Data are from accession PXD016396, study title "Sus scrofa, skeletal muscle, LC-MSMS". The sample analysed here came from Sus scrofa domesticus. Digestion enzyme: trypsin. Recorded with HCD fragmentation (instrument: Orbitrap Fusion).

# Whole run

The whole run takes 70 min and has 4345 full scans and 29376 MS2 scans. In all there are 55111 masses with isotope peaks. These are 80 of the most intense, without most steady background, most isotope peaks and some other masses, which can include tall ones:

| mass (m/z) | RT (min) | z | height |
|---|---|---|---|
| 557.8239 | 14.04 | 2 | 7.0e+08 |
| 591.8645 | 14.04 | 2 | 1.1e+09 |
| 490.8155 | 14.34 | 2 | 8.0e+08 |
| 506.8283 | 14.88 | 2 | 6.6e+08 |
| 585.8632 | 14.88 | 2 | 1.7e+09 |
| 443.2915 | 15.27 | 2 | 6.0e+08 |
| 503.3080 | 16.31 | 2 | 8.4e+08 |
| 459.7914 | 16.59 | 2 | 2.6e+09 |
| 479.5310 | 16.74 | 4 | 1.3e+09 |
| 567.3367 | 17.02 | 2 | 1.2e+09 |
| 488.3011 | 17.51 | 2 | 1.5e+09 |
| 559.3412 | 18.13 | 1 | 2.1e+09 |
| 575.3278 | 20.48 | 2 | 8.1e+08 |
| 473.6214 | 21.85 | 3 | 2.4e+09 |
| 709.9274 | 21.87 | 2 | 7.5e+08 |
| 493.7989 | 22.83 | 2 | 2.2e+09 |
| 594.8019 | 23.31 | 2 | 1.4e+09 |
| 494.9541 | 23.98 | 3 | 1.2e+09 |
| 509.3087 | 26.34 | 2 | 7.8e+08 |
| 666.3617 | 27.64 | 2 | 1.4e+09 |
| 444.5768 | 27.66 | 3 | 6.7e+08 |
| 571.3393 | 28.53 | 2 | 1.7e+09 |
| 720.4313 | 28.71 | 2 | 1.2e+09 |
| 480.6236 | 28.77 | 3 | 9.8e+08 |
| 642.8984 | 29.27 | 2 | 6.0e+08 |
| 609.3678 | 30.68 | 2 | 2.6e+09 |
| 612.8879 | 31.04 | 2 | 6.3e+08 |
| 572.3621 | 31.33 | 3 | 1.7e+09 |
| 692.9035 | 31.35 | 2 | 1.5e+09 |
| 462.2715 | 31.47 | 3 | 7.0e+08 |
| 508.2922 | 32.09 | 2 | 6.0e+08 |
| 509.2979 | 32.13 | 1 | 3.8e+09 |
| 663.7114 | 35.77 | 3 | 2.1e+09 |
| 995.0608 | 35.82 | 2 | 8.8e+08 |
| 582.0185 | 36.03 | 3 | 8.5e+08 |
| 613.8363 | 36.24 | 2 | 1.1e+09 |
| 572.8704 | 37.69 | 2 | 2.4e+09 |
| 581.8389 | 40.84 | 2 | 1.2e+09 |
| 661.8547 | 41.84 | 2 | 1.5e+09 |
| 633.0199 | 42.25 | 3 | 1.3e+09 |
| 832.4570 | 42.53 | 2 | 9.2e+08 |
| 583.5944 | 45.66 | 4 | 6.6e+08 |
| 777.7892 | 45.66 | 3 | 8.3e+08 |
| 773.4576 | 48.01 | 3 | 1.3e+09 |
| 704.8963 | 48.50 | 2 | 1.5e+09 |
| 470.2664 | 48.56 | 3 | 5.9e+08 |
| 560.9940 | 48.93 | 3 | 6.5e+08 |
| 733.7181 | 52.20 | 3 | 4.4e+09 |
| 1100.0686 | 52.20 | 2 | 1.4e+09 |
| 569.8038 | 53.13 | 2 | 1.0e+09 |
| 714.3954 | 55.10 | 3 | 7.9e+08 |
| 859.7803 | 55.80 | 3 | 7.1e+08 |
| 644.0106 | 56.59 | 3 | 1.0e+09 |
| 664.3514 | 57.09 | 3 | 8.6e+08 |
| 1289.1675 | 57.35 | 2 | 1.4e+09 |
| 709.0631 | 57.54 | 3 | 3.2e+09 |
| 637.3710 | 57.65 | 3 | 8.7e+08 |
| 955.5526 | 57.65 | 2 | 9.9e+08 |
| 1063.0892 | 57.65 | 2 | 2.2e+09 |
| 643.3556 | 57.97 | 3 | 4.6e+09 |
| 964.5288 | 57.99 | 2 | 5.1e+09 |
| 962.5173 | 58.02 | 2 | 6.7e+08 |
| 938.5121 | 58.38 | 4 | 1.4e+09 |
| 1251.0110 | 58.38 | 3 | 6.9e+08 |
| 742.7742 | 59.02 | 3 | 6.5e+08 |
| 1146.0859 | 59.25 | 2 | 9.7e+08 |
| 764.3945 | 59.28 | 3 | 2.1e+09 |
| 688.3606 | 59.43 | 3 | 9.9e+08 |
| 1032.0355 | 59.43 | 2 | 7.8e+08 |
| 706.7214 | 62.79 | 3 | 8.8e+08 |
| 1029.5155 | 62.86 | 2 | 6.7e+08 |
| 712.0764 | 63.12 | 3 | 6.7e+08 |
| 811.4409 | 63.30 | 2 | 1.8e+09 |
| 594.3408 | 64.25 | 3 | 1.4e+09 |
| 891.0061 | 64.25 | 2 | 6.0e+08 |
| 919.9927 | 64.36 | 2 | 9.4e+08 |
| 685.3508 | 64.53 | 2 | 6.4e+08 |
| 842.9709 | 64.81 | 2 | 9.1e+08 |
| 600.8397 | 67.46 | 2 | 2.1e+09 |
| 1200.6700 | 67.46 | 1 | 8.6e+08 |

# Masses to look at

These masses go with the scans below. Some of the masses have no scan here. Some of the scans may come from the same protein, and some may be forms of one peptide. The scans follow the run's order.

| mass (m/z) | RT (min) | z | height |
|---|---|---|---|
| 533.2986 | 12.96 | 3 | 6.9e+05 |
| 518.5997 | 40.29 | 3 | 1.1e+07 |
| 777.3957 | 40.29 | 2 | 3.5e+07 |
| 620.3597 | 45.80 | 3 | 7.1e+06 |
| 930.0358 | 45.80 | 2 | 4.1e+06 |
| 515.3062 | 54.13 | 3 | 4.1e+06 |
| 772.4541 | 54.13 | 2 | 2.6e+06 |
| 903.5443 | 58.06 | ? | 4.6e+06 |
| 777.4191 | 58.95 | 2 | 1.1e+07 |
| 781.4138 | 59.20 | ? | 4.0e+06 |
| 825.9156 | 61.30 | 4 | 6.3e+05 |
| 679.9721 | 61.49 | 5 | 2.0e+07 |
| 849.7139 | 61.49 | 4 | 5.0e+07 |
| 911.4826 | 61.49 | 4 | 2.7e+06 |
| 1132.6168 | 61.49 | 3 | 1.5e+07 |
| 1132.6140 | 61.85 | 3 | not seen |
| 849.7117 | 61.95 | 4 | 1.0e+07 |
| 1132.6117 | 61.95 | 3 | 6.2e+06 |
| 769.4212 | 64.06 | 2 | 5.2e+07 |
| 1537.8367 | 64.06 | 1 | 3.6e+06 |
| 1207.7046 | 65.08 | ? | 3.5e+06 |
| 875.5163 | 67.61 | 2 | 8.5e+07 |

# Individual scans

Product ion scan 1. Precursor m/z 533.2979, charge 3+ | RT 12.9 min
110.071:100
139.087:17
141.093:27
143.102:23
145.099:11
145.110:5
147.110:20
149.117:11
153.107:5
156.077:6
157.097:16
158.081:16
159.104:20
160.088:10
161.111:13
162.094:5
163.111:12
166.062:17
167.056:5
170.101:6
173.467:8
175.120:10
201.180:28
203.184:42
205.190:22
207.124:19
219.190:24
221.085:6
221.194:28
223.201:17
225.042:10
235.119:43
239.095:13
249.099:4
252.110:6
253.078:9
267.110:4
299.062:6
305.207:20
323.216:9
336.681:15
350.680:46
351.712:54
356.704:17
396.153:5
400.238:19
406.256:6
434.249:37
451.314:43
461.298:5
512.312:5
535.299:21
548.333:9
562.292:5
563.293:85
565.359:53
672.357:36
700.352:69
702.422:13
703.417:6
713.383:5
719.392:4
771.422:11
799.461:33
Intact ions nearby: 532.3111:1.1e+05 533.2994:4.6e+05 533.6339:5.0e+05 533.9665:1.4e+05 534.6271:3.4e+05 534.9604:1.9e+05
Putative peptide: [iTRAQ8plex]-EEHVPHNK[iTRAQ8plex] - 99%
What each peak is: 110.071 is imm H, 207.124 is internal PH-CO, 235.119 is internal PH, 252.110 is internal HN, 350.680 is b3++, 351.712 is y3++, 400.238 is y4++, 406.256 is a1, 434.249 is b1, 451.314 is y1, 535.299 is a2, 548.333 is y2-NH3, 563.293 is b2, 565.359 is y2, 672.357 is a3, 700.352 is b3, 702.422 is y3, 799.461 is y4

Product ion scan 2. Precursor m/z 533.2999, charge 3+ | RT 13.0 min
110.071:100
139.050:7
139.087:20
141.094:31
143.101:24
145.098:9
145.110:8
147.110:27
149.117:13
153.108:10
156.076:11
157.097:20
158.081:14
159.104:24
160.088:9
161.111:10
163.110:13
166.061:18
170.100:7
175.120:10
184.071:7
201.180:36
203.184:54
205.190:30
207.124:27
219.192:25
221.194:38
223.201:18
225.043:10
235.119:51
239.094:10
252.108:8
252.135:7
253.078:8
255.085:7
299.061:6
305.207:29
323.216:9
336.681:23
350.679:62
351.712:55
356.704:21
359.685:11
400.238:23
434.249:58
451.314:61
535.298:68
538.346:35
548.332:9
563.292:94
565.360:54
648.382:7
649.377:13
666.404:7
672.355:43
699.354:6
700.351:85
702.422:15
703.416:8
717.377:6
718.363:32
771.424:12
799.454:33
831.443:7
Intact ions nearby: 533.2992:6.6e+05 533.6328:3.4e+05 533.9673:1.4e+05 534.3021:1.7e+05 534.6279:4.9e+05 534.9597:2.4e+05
Same precursor as scan 1 and at about the same time. Shared peaks include that scan's b3, b3++, y1, y2, y3, y3++, y4 and y4++.
Putative peptide: [iTRAQ8plex]-EEHVPHNK[iTRAQ8plex] - 99%
What each peak is: 110.071 is imm H, 207.124 is internal PH-CO, 235.119 is internal PH, 252.108 is internal HN, 305.207 is tag ion, 350.679 is b3++, 351.712 is y3++, 400.238 is y4++, 434.249 is b1, 451.314 is y1, 535.298 is a2, 548.332 is y2-NH3, 563.292 is b2, 565.360 is y2, 672.355 is a3, 700.351 is b3, 702.422 is y3, 799.454 is y4

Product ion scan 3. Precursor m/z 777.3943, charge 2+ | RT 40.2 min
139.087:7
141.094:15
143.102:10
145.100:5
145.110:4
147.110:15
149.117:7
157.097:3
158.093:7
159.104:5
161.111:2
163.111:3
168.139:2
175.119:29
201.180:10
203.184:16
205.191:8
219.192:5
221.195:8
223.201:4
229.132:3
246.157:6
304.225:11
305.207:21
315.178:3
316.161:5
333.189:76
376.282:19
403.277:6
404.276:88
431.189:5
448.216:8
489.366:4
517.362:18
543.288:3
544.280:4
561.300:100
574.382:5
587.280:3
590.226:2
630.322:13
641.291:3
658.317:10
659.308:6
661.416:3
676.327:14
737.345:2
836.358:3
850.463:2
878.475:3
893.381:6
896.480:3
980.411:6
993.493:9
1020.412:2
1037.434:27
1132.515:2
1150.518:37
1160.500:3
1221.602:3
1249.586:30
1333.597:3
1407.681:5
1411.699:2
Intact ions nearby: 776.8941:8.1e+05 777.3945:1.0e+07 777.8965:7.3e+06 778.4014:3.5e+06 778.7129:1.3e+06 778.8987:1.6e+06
Putative peptide: [iTRAQ8plex]-VIGSGC[Carbamidomethyl]N[Deamidated]LDSAR - 99%
What each peak is: 158.093 is y1-NH3, 175.119 is y1, 229.132 is y2-NH3, 246.157 is y2, 315.178 is y3-H2O, 316.161 is y3-NH3, 333.189 is y3, 431.189 is y4-NH3, 448.216 is y4, 489.366 is a2, 517.362 is b2, 543.288 is y5-H2O, 561.300 is y5, 574.382 is b3, 658.317 is y6-H2O, 661.416 is b4, 676.327 is y6, 836.358 is y7, 878.475 is b6, 893.381 is y8, 980.411 is y9, 993.493 is b7, 1020.412 is y10-NH3, 1037.434 is y10, 1132.515 is y11-H2O, 1150.518 is y11, 1221.602 is b9

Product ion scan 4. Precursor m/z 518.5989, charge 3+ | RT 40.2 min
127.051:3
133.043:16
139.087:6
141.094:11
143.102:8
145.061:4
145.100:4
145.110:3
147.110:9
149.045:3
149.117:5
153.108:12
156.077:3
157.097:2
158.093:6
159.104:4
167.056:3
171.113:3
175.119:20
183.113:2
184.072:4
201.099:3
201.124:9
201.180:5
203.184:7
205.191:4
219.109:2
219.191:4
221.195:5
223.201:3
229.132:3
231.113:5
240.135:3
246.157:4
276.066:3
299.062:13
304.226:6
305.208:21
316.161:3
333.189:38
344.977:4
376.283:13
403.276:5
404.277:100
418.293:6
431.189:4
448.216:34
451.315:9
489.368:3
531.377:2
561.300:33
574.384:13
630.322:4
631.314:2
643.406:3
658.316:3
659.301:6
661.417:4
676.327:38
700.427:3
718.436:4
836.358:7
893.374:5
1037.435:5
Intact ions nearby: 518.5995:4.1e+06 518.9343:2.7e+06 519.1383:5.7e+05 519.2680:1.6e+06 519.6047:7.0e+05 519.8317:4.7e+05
Same neutral mass as scan 3, at another charge and at about the same time. The peaks in common include that scan's y2, y3, y4, y5, y6, y7, y8 and y10.
Putative peptide: [iTRAQ8plex]-VIGSGC[Carbamidomethyl]N[Deamidated]LDSAR - 99%
What each peak is: 127.051 is internal GS-H2O, 133.043 is imm C(cam), 145.061 is internal GS, 158.093 is y1-NH3, 171.113 is internal IG, 175.119 is y1, 229.132 is y2-NH3, 246.157 is y2, 276.066 is internal C[Carbamidomethyl]N[Deamidated], 316.161 is y3-NH3, 333.189 is y3, 376.283 is a1, 431.189 is y4-NH3, 448.216 is y4, 489.368 is a2, 561.300 is y5, 574.384 is b3, 643.406 is b4-H2O, 658.316 is y6-H2O, 659.301 is y6-NH3, 661.417 is b4, 676.327 is y6, 700.427 is b5-H2O, 718.436 is b5, 836.358 is y7, 893.374 is y8, 1037.435 is y10

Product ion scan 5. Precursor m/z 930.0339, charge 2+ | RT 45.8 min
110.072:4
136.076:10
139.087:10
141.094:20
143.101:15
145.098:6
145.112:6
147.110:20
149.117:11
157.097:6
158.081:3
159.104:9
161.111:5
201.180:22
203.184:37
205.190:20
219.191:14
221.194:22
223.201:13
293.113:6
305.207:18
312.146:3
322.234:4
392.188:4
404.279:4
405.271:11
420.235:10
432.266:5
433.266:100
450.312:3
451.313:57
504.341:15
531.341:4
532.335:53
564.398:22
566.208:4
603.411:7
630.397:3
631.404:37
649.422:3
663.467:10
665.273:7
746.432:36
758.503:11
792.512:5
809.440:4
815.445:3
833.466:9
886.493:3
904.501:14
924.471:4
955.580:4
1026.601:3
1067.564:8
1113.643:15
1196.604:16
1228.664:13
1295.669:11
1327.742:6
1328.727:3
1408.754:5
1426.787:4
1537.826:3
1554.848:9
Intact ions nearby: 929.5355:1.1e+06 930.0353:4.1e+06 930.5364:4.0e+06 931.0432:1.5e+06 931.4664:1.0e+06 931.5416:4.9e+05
Putative peptide: [iTRAQ8plex]-QVVDSAYEVIK[iTRAQ8plex] - 99%
What each peak is: 136.076 is imm Y, 293.113 is internal YE, 405.271 is a1, 433.266 is b1, 451.313 is y1, 504.341 is a2, 532.335 is b2, 564.398 is y2, 603.411 is a3, 631.404 is b3, 663.467 is y3, 746.432 is b4, 792.512 is y4, 815.445 is b5-H2O, 833.466 is b5, 886.493 is b6-H2O, 904.501 is b6, 955.580 is y5, 1026.601 is y6, 1067.564 is b7, 1113.643 is y7, 1196.604 is b8, 1228.664 is y8, 1295.669 is b9, 1327.742 is y9, 1408.754 is b10, 1426.787 is y10

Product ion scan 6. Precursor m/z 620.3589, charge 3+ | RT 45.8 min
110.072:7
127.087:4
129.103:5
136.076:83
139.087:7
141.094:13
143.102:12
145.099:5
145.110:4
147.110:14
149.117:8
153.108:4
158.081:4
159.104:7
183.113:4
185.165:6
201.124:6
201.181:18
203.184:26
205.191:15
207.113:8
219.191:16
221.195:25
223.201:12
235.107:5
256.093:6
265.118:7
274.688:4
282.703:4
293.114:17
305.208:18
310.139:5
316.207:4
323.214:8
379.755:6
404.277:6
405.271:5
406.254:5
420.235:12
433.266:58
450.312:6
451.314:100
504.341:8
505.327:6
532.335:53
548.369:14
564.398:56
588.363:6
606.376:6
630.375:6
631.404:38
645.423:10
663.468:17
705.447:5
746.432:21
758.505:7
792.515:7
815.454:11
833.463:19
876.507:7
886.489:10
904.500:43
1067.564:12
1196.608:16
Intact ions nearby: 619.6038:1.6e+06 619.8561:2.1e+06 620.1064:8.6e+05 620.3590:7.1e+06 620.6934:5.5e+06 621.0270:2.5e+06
The same neutral mass as scan 5, in a different charge state and at about the same time. The peaks in common include that scan's b5, b6, b7, b8, y1, y2, y3 and y4.
Putative peptide: [iTRAQ8plex]-QVVDSAYEVIK[iTRAQ8plex] - 99%
What each peak is: 136.076 is imm Y, 207.113 is internal AY-CO, 235.107 is internal AY, 265.118 is internal YE-CO, 282.703 is y2++, 293.114 is internal YE, 405.271 is a1, 433.266 is b1, 451.314 is y1, 504.341 is a2, 532.335 is b2, 564.398 is y2, 631.404 is b3, 663.468 is y3, 746.432 is b4, 792.515 is y4, 815.454 is b5-H2O, 833.463 is b5, 876.507 is a6, 886.489 is b6-H2O, 904.500 is b6, 1067.564 is b7, 1196.608 is b8

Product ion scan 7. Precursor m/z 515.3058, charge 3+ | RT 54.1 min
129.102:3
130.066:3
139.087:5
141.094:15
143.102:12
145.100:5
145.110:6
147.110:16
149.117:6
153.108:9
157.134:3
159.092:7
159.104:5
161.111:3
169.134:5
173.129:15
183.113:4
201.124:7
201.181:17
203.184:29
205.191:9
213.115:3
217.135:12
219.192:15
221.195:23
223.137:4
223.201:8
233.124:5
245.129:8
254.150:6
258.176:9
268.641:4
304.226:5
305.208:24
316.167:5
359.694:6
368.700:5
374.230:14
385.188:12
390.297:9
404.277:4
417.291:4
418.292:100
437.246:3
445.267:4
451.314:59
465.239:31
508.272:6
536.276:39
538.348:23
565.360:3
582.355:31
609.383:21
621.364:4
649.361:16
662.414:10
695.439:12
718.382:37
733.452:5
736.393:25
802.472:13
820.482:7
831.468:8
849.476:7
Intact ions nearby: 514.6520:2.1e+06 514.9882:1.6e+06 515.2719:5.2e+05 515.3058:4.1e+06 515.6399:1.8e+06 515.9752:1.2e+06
Putative peptide: [iTRAQ8plex]-C[Carbamidomethyl]AISILMK[iTRAQ8plex] - 99%
What each peak is: 437.246 is a1, 451.314 is y1, 465.239 is b1, 536.276 is b2, 582.355 is y2, 621.364 is a3, 649.361 is b3, 695.439 is y3, 718.382 is b4-H2O, 736.393 is b4, 831.468 is b5-H2O, 849.476 is b5

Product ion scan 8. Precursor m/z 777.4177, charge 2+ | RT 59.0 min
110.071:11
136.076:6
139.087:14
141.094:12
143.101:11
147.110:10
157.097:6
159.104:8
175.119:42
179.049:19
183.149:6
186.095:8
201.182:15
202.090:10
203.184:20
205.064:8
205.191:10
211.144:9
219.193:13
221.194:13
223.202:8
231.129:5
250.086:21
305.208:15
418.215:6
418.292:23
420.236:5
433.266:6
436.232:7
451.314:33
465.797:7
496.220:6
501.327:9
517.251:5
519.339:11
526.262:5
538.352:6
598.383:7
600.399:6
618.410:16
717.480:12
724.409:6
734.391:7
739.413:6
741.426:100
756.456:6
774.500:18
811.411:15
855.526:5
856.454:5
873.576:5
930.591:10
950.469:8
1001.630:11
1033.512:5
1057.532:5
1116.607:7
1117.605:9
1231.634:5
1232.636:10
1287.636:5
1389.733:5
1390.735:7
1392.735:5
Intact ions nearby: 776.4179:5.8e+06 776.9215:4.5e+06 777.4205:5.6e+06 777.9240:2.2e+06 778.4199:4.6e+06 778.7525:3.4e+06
Putative peptide: [iTRAQ8plex]-ITVVGVGAVGM[Oxidation]AC[Carbamidomethyl] - 99%
What each peak is: 179.049 is y1, 250.086 is y2, 418.292 is b1, 501.327 is b2-H2O, 519.339 is b2, 600.399 is b3-H2O, 618.410 is b3, 717.480 is b4, 774.500 is b5, 873.576 is b6, 930.591 is b7, 1001.630 is b8

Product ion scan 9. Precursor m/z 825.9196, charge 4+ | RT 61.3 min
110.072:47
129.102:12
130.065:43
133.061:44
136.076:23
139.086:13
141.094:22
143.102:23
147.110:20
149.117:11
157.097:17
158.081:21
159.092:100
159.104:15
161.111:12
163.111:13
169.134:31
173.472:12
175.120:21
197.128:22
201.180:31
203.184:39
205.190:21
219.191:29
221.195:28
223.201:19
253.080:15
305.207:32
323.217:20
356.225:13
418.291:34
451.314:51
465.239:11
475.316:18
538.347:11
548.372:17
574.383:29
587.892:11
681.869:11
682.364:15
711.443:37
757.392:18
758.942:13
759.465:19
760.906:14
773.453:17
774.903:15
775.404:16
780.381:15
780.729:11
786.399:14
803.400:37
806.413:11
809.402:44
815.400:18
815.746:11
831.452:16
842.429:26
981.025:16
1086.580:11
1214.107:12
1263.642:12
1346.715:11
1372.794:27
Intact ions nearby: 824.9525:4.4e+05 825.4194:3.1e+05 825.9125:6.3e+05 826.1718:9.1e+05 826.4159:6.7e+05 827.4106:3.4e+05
Putative peptide: [iTRAQ8plex]-LGVHPLSC[Carbamidomethyl]HGWILGEHGDSSVPVWSGVN - 90%
What each peak is: 110.072 is imm H, 133.061 is y1, 159.092 is imm W, 356.225 is b4++, 418.291 is b1, 475.316 is b2, 574.383 is b3, 681.869 is b10++, 711.443 is b4, 757.392 is b18+++, 774.903 is b11++, 775.404 is b11++ isotope, 786.399 is b19+++, 815.400 is b20+++, 831.452 is b12++, 981.025 is b15++

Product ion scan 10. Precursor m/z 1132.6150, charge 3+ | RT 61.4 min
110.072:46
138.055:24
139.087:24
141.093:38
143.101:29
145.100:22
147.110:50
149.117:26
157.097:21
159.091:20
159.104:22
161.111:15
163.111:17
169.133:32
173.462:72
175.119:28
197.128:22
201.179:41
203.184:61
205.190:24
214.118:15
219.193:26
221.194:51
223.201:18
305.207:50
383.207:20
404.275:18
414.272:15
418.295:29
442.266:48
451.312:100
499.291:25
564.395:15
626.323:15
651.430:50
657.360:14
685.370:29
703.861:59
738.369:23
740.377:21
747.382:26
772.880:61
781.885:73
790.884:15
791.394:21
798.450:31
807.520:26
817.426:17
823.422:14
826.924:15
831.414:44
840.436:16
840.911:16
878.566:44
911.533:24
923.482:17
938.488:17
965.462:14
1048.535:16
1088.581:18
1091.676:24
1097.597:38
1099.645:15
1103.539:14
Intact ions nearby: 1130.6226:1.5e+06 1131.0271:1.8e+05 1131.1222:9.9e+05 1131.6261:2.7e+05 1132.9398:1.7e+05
Putative peptide: [iTRAQ8plex]-HGWILGEHGDSSVPVWSGVNVAGVSLK[iTRAQ8plex] - 99%
What each peak is: 110.072 is imm H, 157.097 is internal GV, 159.091 is imm W, 169.133 is internal VP-CO, 197.128 is internal VP, 214.118 is internal VN, 383.207 is internal PVW, 414.272 is a1, 442.266 is b1, 451.312 is y1, 499.291 is b2, 564.395 is y2, 626.323 is internal PVWSGV, 651.430 is y3, 685.370 is b3, 703.861 is b10++, 738.369 is b11-H2O++, 747.382 is b11++, 781.885 is b12-H2O++, 790.884 is b12++, 798.450 is b4, 807.520 is y5, 831.414 is b13-H2O++, 840.436 is b13++, 878.566 is y6, 911.533 is b5, 938.488 is b15++, 1091.676 is y8, 1097.597 is b7, 1103.539 is b18++

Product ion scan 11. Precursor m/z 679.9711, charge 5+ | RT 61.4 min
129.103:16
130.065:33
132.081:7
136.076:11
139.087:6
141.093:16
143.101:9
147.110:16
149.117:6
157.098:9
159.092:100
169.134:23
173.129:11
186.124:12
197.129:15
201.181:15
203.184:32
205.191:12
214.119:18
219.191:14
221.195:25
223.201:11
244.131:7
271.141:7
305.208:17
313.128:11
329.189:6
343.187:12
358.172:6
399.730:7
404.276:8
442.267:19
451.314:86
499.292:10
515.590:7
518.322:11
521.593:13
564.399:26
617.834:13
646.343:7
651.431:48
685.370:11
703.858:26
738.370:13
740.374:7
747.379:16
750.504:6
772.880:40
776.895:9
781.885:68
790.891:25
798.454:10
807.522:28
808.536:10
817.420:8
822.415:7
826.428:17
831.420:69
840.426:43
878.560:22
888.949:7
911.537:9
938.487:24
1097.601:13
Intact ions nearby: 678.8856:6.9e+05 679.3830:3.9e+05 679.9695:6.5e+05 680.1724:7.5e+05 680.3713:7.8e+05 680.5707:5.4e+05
The same neutral mass as scan 10, at another charge and at about the same time. The peaks in common include that scan's b12++, b13++, b15++, y1, y2, y3, y5 and y6.
Putative peptide: [iTRAQ8plex]-HGWILGEHGDSSVPVWSGVNVAGVSLK[iTRAQ8plex] - 99%
What each peak is: 129.103 is internal GV-CO, 157.098 is internal GV, 159.092 is imm W, 169.134 is internal VP-CO, 186.124 is internal VN-CO, 197.129 is internal VP, 214.119 is internal VN, 244.131 is internal SGV, 271.141 is internal GVN, 343.187 is b3++, 358.172 is internal SGVN, 399.730 is b4++, 442.267 is b1, 451.314 is y1, 499.292 is b2, 564.399 is y2, 617.834 is b8++, 646.343 is b9++, 651.431 is y3, 685.370 is b3, 703.858 is b10++, 738.370 is b11-H2O++, 747.379 is b11++, 750.504 is y4, 781.885 is b12-H2O++, 790.891 is b12++, 798.454 is b4, 807.522 is y5, 831.420 is b13-H2O++, 840.426 is b13++, 878.560 is y6, 888.949 is b14++, 911.537 is b5, 938.487 is b15++, 1097.601 is b7

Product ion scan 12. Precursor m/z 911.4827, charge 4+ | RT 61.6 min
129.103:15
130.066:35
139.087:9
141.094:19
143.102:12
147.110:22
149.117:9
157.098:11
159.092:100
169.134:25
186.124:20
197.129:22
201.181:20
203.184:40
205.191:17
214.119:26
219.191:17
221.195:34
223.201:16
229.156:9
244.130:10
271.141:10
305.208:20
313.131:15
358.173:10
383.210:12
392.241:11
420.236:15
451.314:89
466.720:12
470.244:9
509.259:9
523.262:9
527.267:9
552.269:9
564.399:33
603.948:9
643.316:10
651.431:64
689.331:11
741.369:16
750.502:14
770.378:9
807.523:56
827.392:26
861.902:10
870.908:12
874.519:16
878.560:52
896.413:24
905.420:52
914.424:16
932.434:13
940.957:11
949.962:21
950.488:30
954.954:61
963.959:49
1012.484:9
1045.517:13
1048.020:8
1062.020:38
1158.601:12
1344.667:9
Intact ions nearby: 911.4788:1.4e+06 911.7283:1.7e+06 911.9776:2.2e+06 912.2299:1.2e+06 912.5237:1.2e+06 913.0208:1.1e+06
Relative to scan 10, this peptide measures about 247.08 Da heavier. Recurring here: scan 10's y1, y2, y3, y5 and y6. Shifted by that mass: that scan's b1 to 689.331 (b3 here), b3 to 932.434 (b5 here), b4 to 1045.517 (b6 here), b5 to 1158.601 (b7 here), b7 to 1344.667 (b9 here).
Putative peptide: [iTRAQ8plex]-SC[Carbamidomethyl]HGWILGEHGDSSVPVWSGVNVAGVSLK[iTRAQ8plex] - 99%
What each peak is: 129.103 is internal GV-CO, 157.098 is internal GV, 159.092 is imm W, 169.134 is internal VP-CO, 186.124 is internal VN-CO, 197.129 is internal VP, 214.119 is internal VN, 244.130 is internal SGV, 271.141 is internal GVN, 358.173 is internal SGVN, 383.210 is internal PVW, 392.241 is b1, 451.314 is y1, 466.720 is b5++, 523.262 is b6++, 552.269 is b2, 564.399 is y2, 651.431 is y3, 689.331 is b3, 741.369 is b10++, 750.502 is y4, 770.378 is b18+++, 807.523 is y5, 827.392 is b12++, 861.902 is b13-H2O++, 870.908 is b13++, 878.560 is y6, 905.420 is b14-H2O++, 914.424 is b14++, 932.434 is b5, 954.954 is b15-H2O++, 963.959 is b15++, 1012.484 is b16++, 1045.517 is b6, 1062.020 is b17++, 1158.601 is b7, 1344.667 is b9

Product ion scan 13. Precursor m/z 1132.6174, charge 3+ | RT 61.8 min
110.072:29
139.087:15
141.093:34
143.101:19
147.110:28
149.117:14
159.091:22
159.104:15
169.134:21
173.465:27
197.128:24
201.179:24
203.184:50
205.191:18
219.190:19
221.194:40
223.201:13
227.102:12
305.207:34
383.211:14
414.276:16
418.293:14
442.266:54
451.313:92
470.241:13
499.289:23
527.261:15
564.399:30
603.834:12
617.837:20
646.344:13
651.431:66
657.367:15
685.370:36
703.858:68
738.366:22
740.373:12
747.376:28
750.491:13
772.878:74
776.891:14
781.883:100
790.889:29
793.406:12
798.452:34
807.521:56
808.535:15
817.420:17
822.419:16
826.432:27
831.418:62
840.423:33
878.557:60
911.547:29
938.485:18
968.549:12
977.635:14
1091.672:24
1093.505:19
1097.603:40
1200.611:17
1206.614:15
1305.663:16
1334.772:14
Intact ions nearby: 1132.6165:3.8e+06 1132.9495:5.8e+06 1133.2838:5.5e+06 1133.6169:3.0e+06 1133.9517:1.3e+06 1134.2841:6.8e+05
The same precursor as scan 10 and at about the same time. The peaks in common include that scan's b13++, b15++, y1, y2, y3, y5, y6 and y8.
Putative peptide: [iTRAQ8plex]-HGWILGEHGDSSVPVWSGVNVAGVSLK[iTRAQ8plex] - 99%
What each peak is: 110.072 is imm H, 159.091 is imm W, 169.134 is internal VP-CO, 197.128 is internal VP, 414.276 is a1, 442.266 is b1, 451.313 is y1, 470.241 is internal PVWS, 499.289 is b2, 527.261 is internal PVWSG, 564.399 is y2, 617.837 is b8++, 646.344 is b9++, 651.431 is y3, 657.367 is a3, 685.370 is b3, 703.858 is b10++, 738.366 is b11-H2O++, 747.376 is b11++, 750.491 is y4, 781.883 is b12-H2O++, 790.889 is b12++, 798.452 is b4, 807.521 is y5, 831.418 is b13-H2O++, 840.423 is b13++, 878.557 is y6, 911.547 is b5, 938.485 is b15++, 968.549 is b6, 977.635 is y7, 1091.672 is y8, 1097.603 is b7, 1334.772 is y11

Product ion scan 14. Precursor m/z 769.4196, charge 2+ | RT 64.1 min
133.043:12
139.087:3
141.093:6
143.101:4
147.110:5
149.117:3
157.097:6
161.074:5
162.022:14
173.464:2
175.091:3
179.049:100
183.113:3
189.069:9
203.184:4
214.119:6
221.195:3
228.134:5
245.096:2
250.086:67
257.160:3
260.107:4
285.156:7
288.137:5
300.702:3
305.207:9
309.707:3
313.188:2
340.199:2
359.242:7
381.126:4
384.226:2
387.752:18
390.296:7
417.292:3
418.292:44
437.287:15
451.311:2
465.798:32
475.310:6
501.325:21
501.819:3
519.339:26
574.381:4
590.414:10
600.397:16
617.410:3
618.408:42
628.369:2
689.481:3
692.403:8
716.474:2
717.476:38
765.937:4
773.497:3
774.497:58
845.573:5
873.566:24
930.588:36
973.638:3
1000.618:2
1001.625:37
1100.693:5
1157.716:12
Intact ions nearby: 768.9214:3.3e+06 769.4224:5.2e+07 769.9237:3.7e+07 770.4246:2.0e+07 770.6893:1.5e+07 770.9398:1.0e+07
Relative to scan 8, this peptide measures about 16.00 Da lighter. The peaks in common include that scan's b3, b4, b5, b6, b7, b8, y1 and y2.
Putative peptide: [iTRAQ8plex]-ITVVGVGAVGMAC[Carbamidomethyl] - 99%
What each peak is: 133.043 is imm C(cam), 157.097 is internal VG, 161.074 is internal GM-CO, 179.049 is y1, 189.069 is internal GM, 214.119 is internal GVG, 228.134 is internal VGA, 250.086 is y2, 260.107 is internal GMA, 285.156 is internal GVGA, 288.137 is internal VGM, 313.188 is internal VGVG, 381.126 is y3, 390.296 is a1, 418.292 is b1, 501.325 is b2-H2O, 519.339 is b2, 590.414 is a3, 600.397 is b3-H2O, 618.408 is b3, 689.481 is a4, 717.476 is b4, 774.497 is b5, 845.573 is a6, 873.566 is b6, 930.588 is b7, 1001.625 is b8, 1100.693 is b9, 1157.716 is b10

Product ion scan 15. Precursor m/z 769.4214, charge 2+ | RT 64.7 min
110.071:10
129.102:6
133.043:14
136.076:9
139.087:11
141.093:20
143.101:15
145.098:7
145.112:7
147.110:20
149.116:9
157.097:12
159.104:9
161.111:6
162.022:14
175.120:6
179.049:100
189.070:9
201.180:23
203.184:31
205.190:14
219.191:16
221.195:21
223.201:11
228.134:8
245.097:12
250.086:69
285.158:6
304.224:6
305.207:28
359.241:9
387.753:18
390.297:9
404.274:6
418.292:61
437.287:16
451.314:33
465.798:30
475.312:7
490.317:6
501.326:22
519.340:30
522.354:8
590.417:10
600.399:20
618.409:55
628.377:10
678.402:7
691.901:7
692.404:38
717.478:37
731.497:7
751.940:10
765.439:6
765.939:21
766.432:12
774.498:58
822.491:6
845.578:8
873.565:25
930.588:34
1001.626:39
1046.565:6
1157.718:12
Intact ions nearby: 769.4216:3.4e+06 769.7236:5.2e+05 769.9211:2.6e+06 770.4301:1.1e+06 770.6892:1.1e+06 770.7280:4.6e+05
The same precursor as scan 14. Shared peaks include scan 14's b4, b5, b6, b7, b8, b10, y1 and y2.
Putative peptide: [iTRAQ8plex]-ITVVGVGAVGMAC[Carbamidomethyl] - 99%
What each peak is: 129.102 is internal VG-CO, 133.043 is imm C(cam), 157.097 is internal VG, 179.049 is y1, 189.070 is internal GM, 228.134 is internal VGA, 250.086 is y2, 390.297 is a1, 418.292 is b1, 501.326 is b2-H2O, 519.340 is b2, 590.417 is a3, 600.399 is b3-H2O, 618.409 is b3, 717.478 is b4, 774.498 is b5, 845.578 is a6, 873.565 is b6, 930.588 is b7, 1001.626 is b8, 1157.718 is b10

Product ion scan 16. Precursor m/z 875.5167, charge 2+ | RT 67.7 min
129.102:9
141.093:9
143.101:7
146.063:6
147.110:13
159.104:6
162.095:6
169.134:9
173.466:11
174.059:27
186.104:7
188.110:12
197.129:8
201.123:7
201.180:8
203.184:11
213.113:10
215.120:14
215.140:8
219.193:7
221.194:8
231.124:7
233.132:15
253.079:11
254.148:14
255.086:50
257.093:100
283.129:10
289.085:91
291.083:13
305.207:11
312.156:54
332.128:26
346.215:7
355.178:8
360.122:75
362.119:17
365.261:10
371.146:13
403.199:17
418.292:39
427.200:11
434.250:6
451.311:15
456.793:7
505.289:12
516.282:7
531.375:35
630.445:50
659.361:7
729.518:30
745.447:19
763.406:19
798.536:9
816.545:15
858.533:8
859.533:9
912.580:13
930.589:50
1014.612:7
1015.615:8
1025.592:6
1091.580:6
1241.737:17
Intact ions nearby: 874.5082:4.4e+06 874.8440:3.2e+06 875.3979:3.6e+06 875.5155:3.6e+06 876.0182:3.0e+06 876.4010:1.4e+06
Putative peptide: [iTRAQ8plex]-LLVVSNPVDILTY - 75%; [iTRAQ8plex]-IIVVSNPVDILTY - 20%
What each peak is for the first candidate: 283.129 is y2, 312.156 is internal PVD, 418.292 is b1, 531.375 is b2, 630.445 is b3, 729.518 is b4, 798.536 is b5-H2O, 816.545 is b5, 912.580 is b6-H2O, 930.589 is b6, 1241.737 is b9

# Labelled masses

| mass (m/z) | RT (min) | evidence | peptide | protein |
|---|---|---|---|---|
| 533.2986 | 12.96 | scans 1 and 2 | [iTRAQ8plex]-EEHVPHNK[iTRAQ8plex] | LDHA |
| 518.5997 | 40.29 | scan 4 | [iTRAQ8plex]-VIGSGC[Carbamidomethyl]N[Deamidated]LDSAR | LDHA (or a close relative) |
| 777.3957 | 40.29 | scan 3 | [iTRAQ8plex]-VIGSGC[Carbamidomethyl]N[Deamidated]LDSAR | LDHA (or a close relative) |
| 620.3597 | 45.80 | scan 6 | [iTRAQ8plex]-QVVDSAYEVIK[iTRAQ8plex] | LDHA |
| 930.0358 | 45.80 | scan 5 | [iTRAQ8plex]-QVVDSAYEVIK[iTRAQ8plex] | LDHA |
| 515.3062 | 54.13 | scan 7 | [iTRAQ8plex]-C[Carbamidomethyl]AISILMK[iTRAQ8plex] | LDHA |
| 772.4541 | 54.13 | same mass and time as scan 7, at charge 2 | [iTRAQ8plex]-C[Carbamidomethyl]AISILMK[iTRAQ8plex] | LDHA |
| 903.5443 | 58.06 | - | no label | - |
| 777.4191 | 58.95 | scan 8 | [iTRAQ8plex]-ITVVGVGAVGM[Oxidation]AC[Carbamidomethyl] | LDHA |
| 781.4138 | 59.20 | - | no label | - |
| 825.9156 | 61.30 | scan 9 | [iTRAQ8plex]-LGVHPLSC[Carbamidomethyl]HGWILGEHGDSSVPVWSGVN | LDHA |
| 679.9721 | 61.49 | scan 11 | [iTRAQ8plex]-HGWILGEHGDSSVPVWSGVNVAGVSLK[iTRAQ8plex] | LDHA |
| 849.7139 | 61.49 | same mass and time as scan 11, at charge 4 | [iTRAQ8plex]-HGWILGEHGDSSVPVWSGVNVAGVSLK[iTRAQ8plex] | LDHA |
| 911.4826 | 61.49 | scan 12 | [iTRAQ8plex]-SC[Carbamidomethyl]HGWILGEHGDSSVPVWSGVNVAGVSLK[iTRAQ8plex] | LDHA |
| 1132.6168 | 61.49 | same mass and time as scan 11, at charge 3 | [iTRAQ8plex]-HGWILGEHGDSSVPVWSGVNVAGVSLK[iTRAQ8plex] | LDHA |
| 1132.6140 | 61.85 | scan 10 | [iTRAQ8plex]-HGWILGEHGDSSVPVWSGVNVAGVSLK[iTRAQ8plex] | LDHA |
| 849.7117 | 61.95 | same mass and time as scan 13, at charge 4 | [iTRAQ8plex]-HGWILGEHGDSSVPVWSGVNVAGVSLK[iTRAQ8plex] | LDHA |
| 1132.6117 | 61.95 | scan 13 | [iTRAQ8plex]-HGWILGEHGDSSVPVWSGVNVAGVSLK[iTRAQ8plex] | LDHA |
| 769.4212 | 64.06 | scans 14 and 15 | [iTRAQ8plex]-ITVVGVGAVGMAC[Carbamidomethyl] | LDHA |
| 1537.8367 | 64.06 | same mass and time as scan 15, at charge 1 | [iTRAQ8plex]-ITVVGVGAVGMAC[Carbamidomethyl] | LDHA |
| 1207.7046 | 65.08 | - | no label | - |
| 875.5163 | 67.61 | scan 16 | [iTRAQ8plex]-LLVVSNPVDILTY (I or L uncertain) | LDHA (or a close relative) |

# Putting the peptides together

- Scans 1, 2, 3, 4, 5, 6, 7, 8, 9, 10, 11, 12, 13, 14, 15 and 16: 9 peptides of L-lactate dehydrogenase A chain (LDHA, P00339). These scans cover residues 15-42, 133-145, 158-169, 178-212 and 233-243 of its 332 residues. 2 of the peptides could also come from a close relative.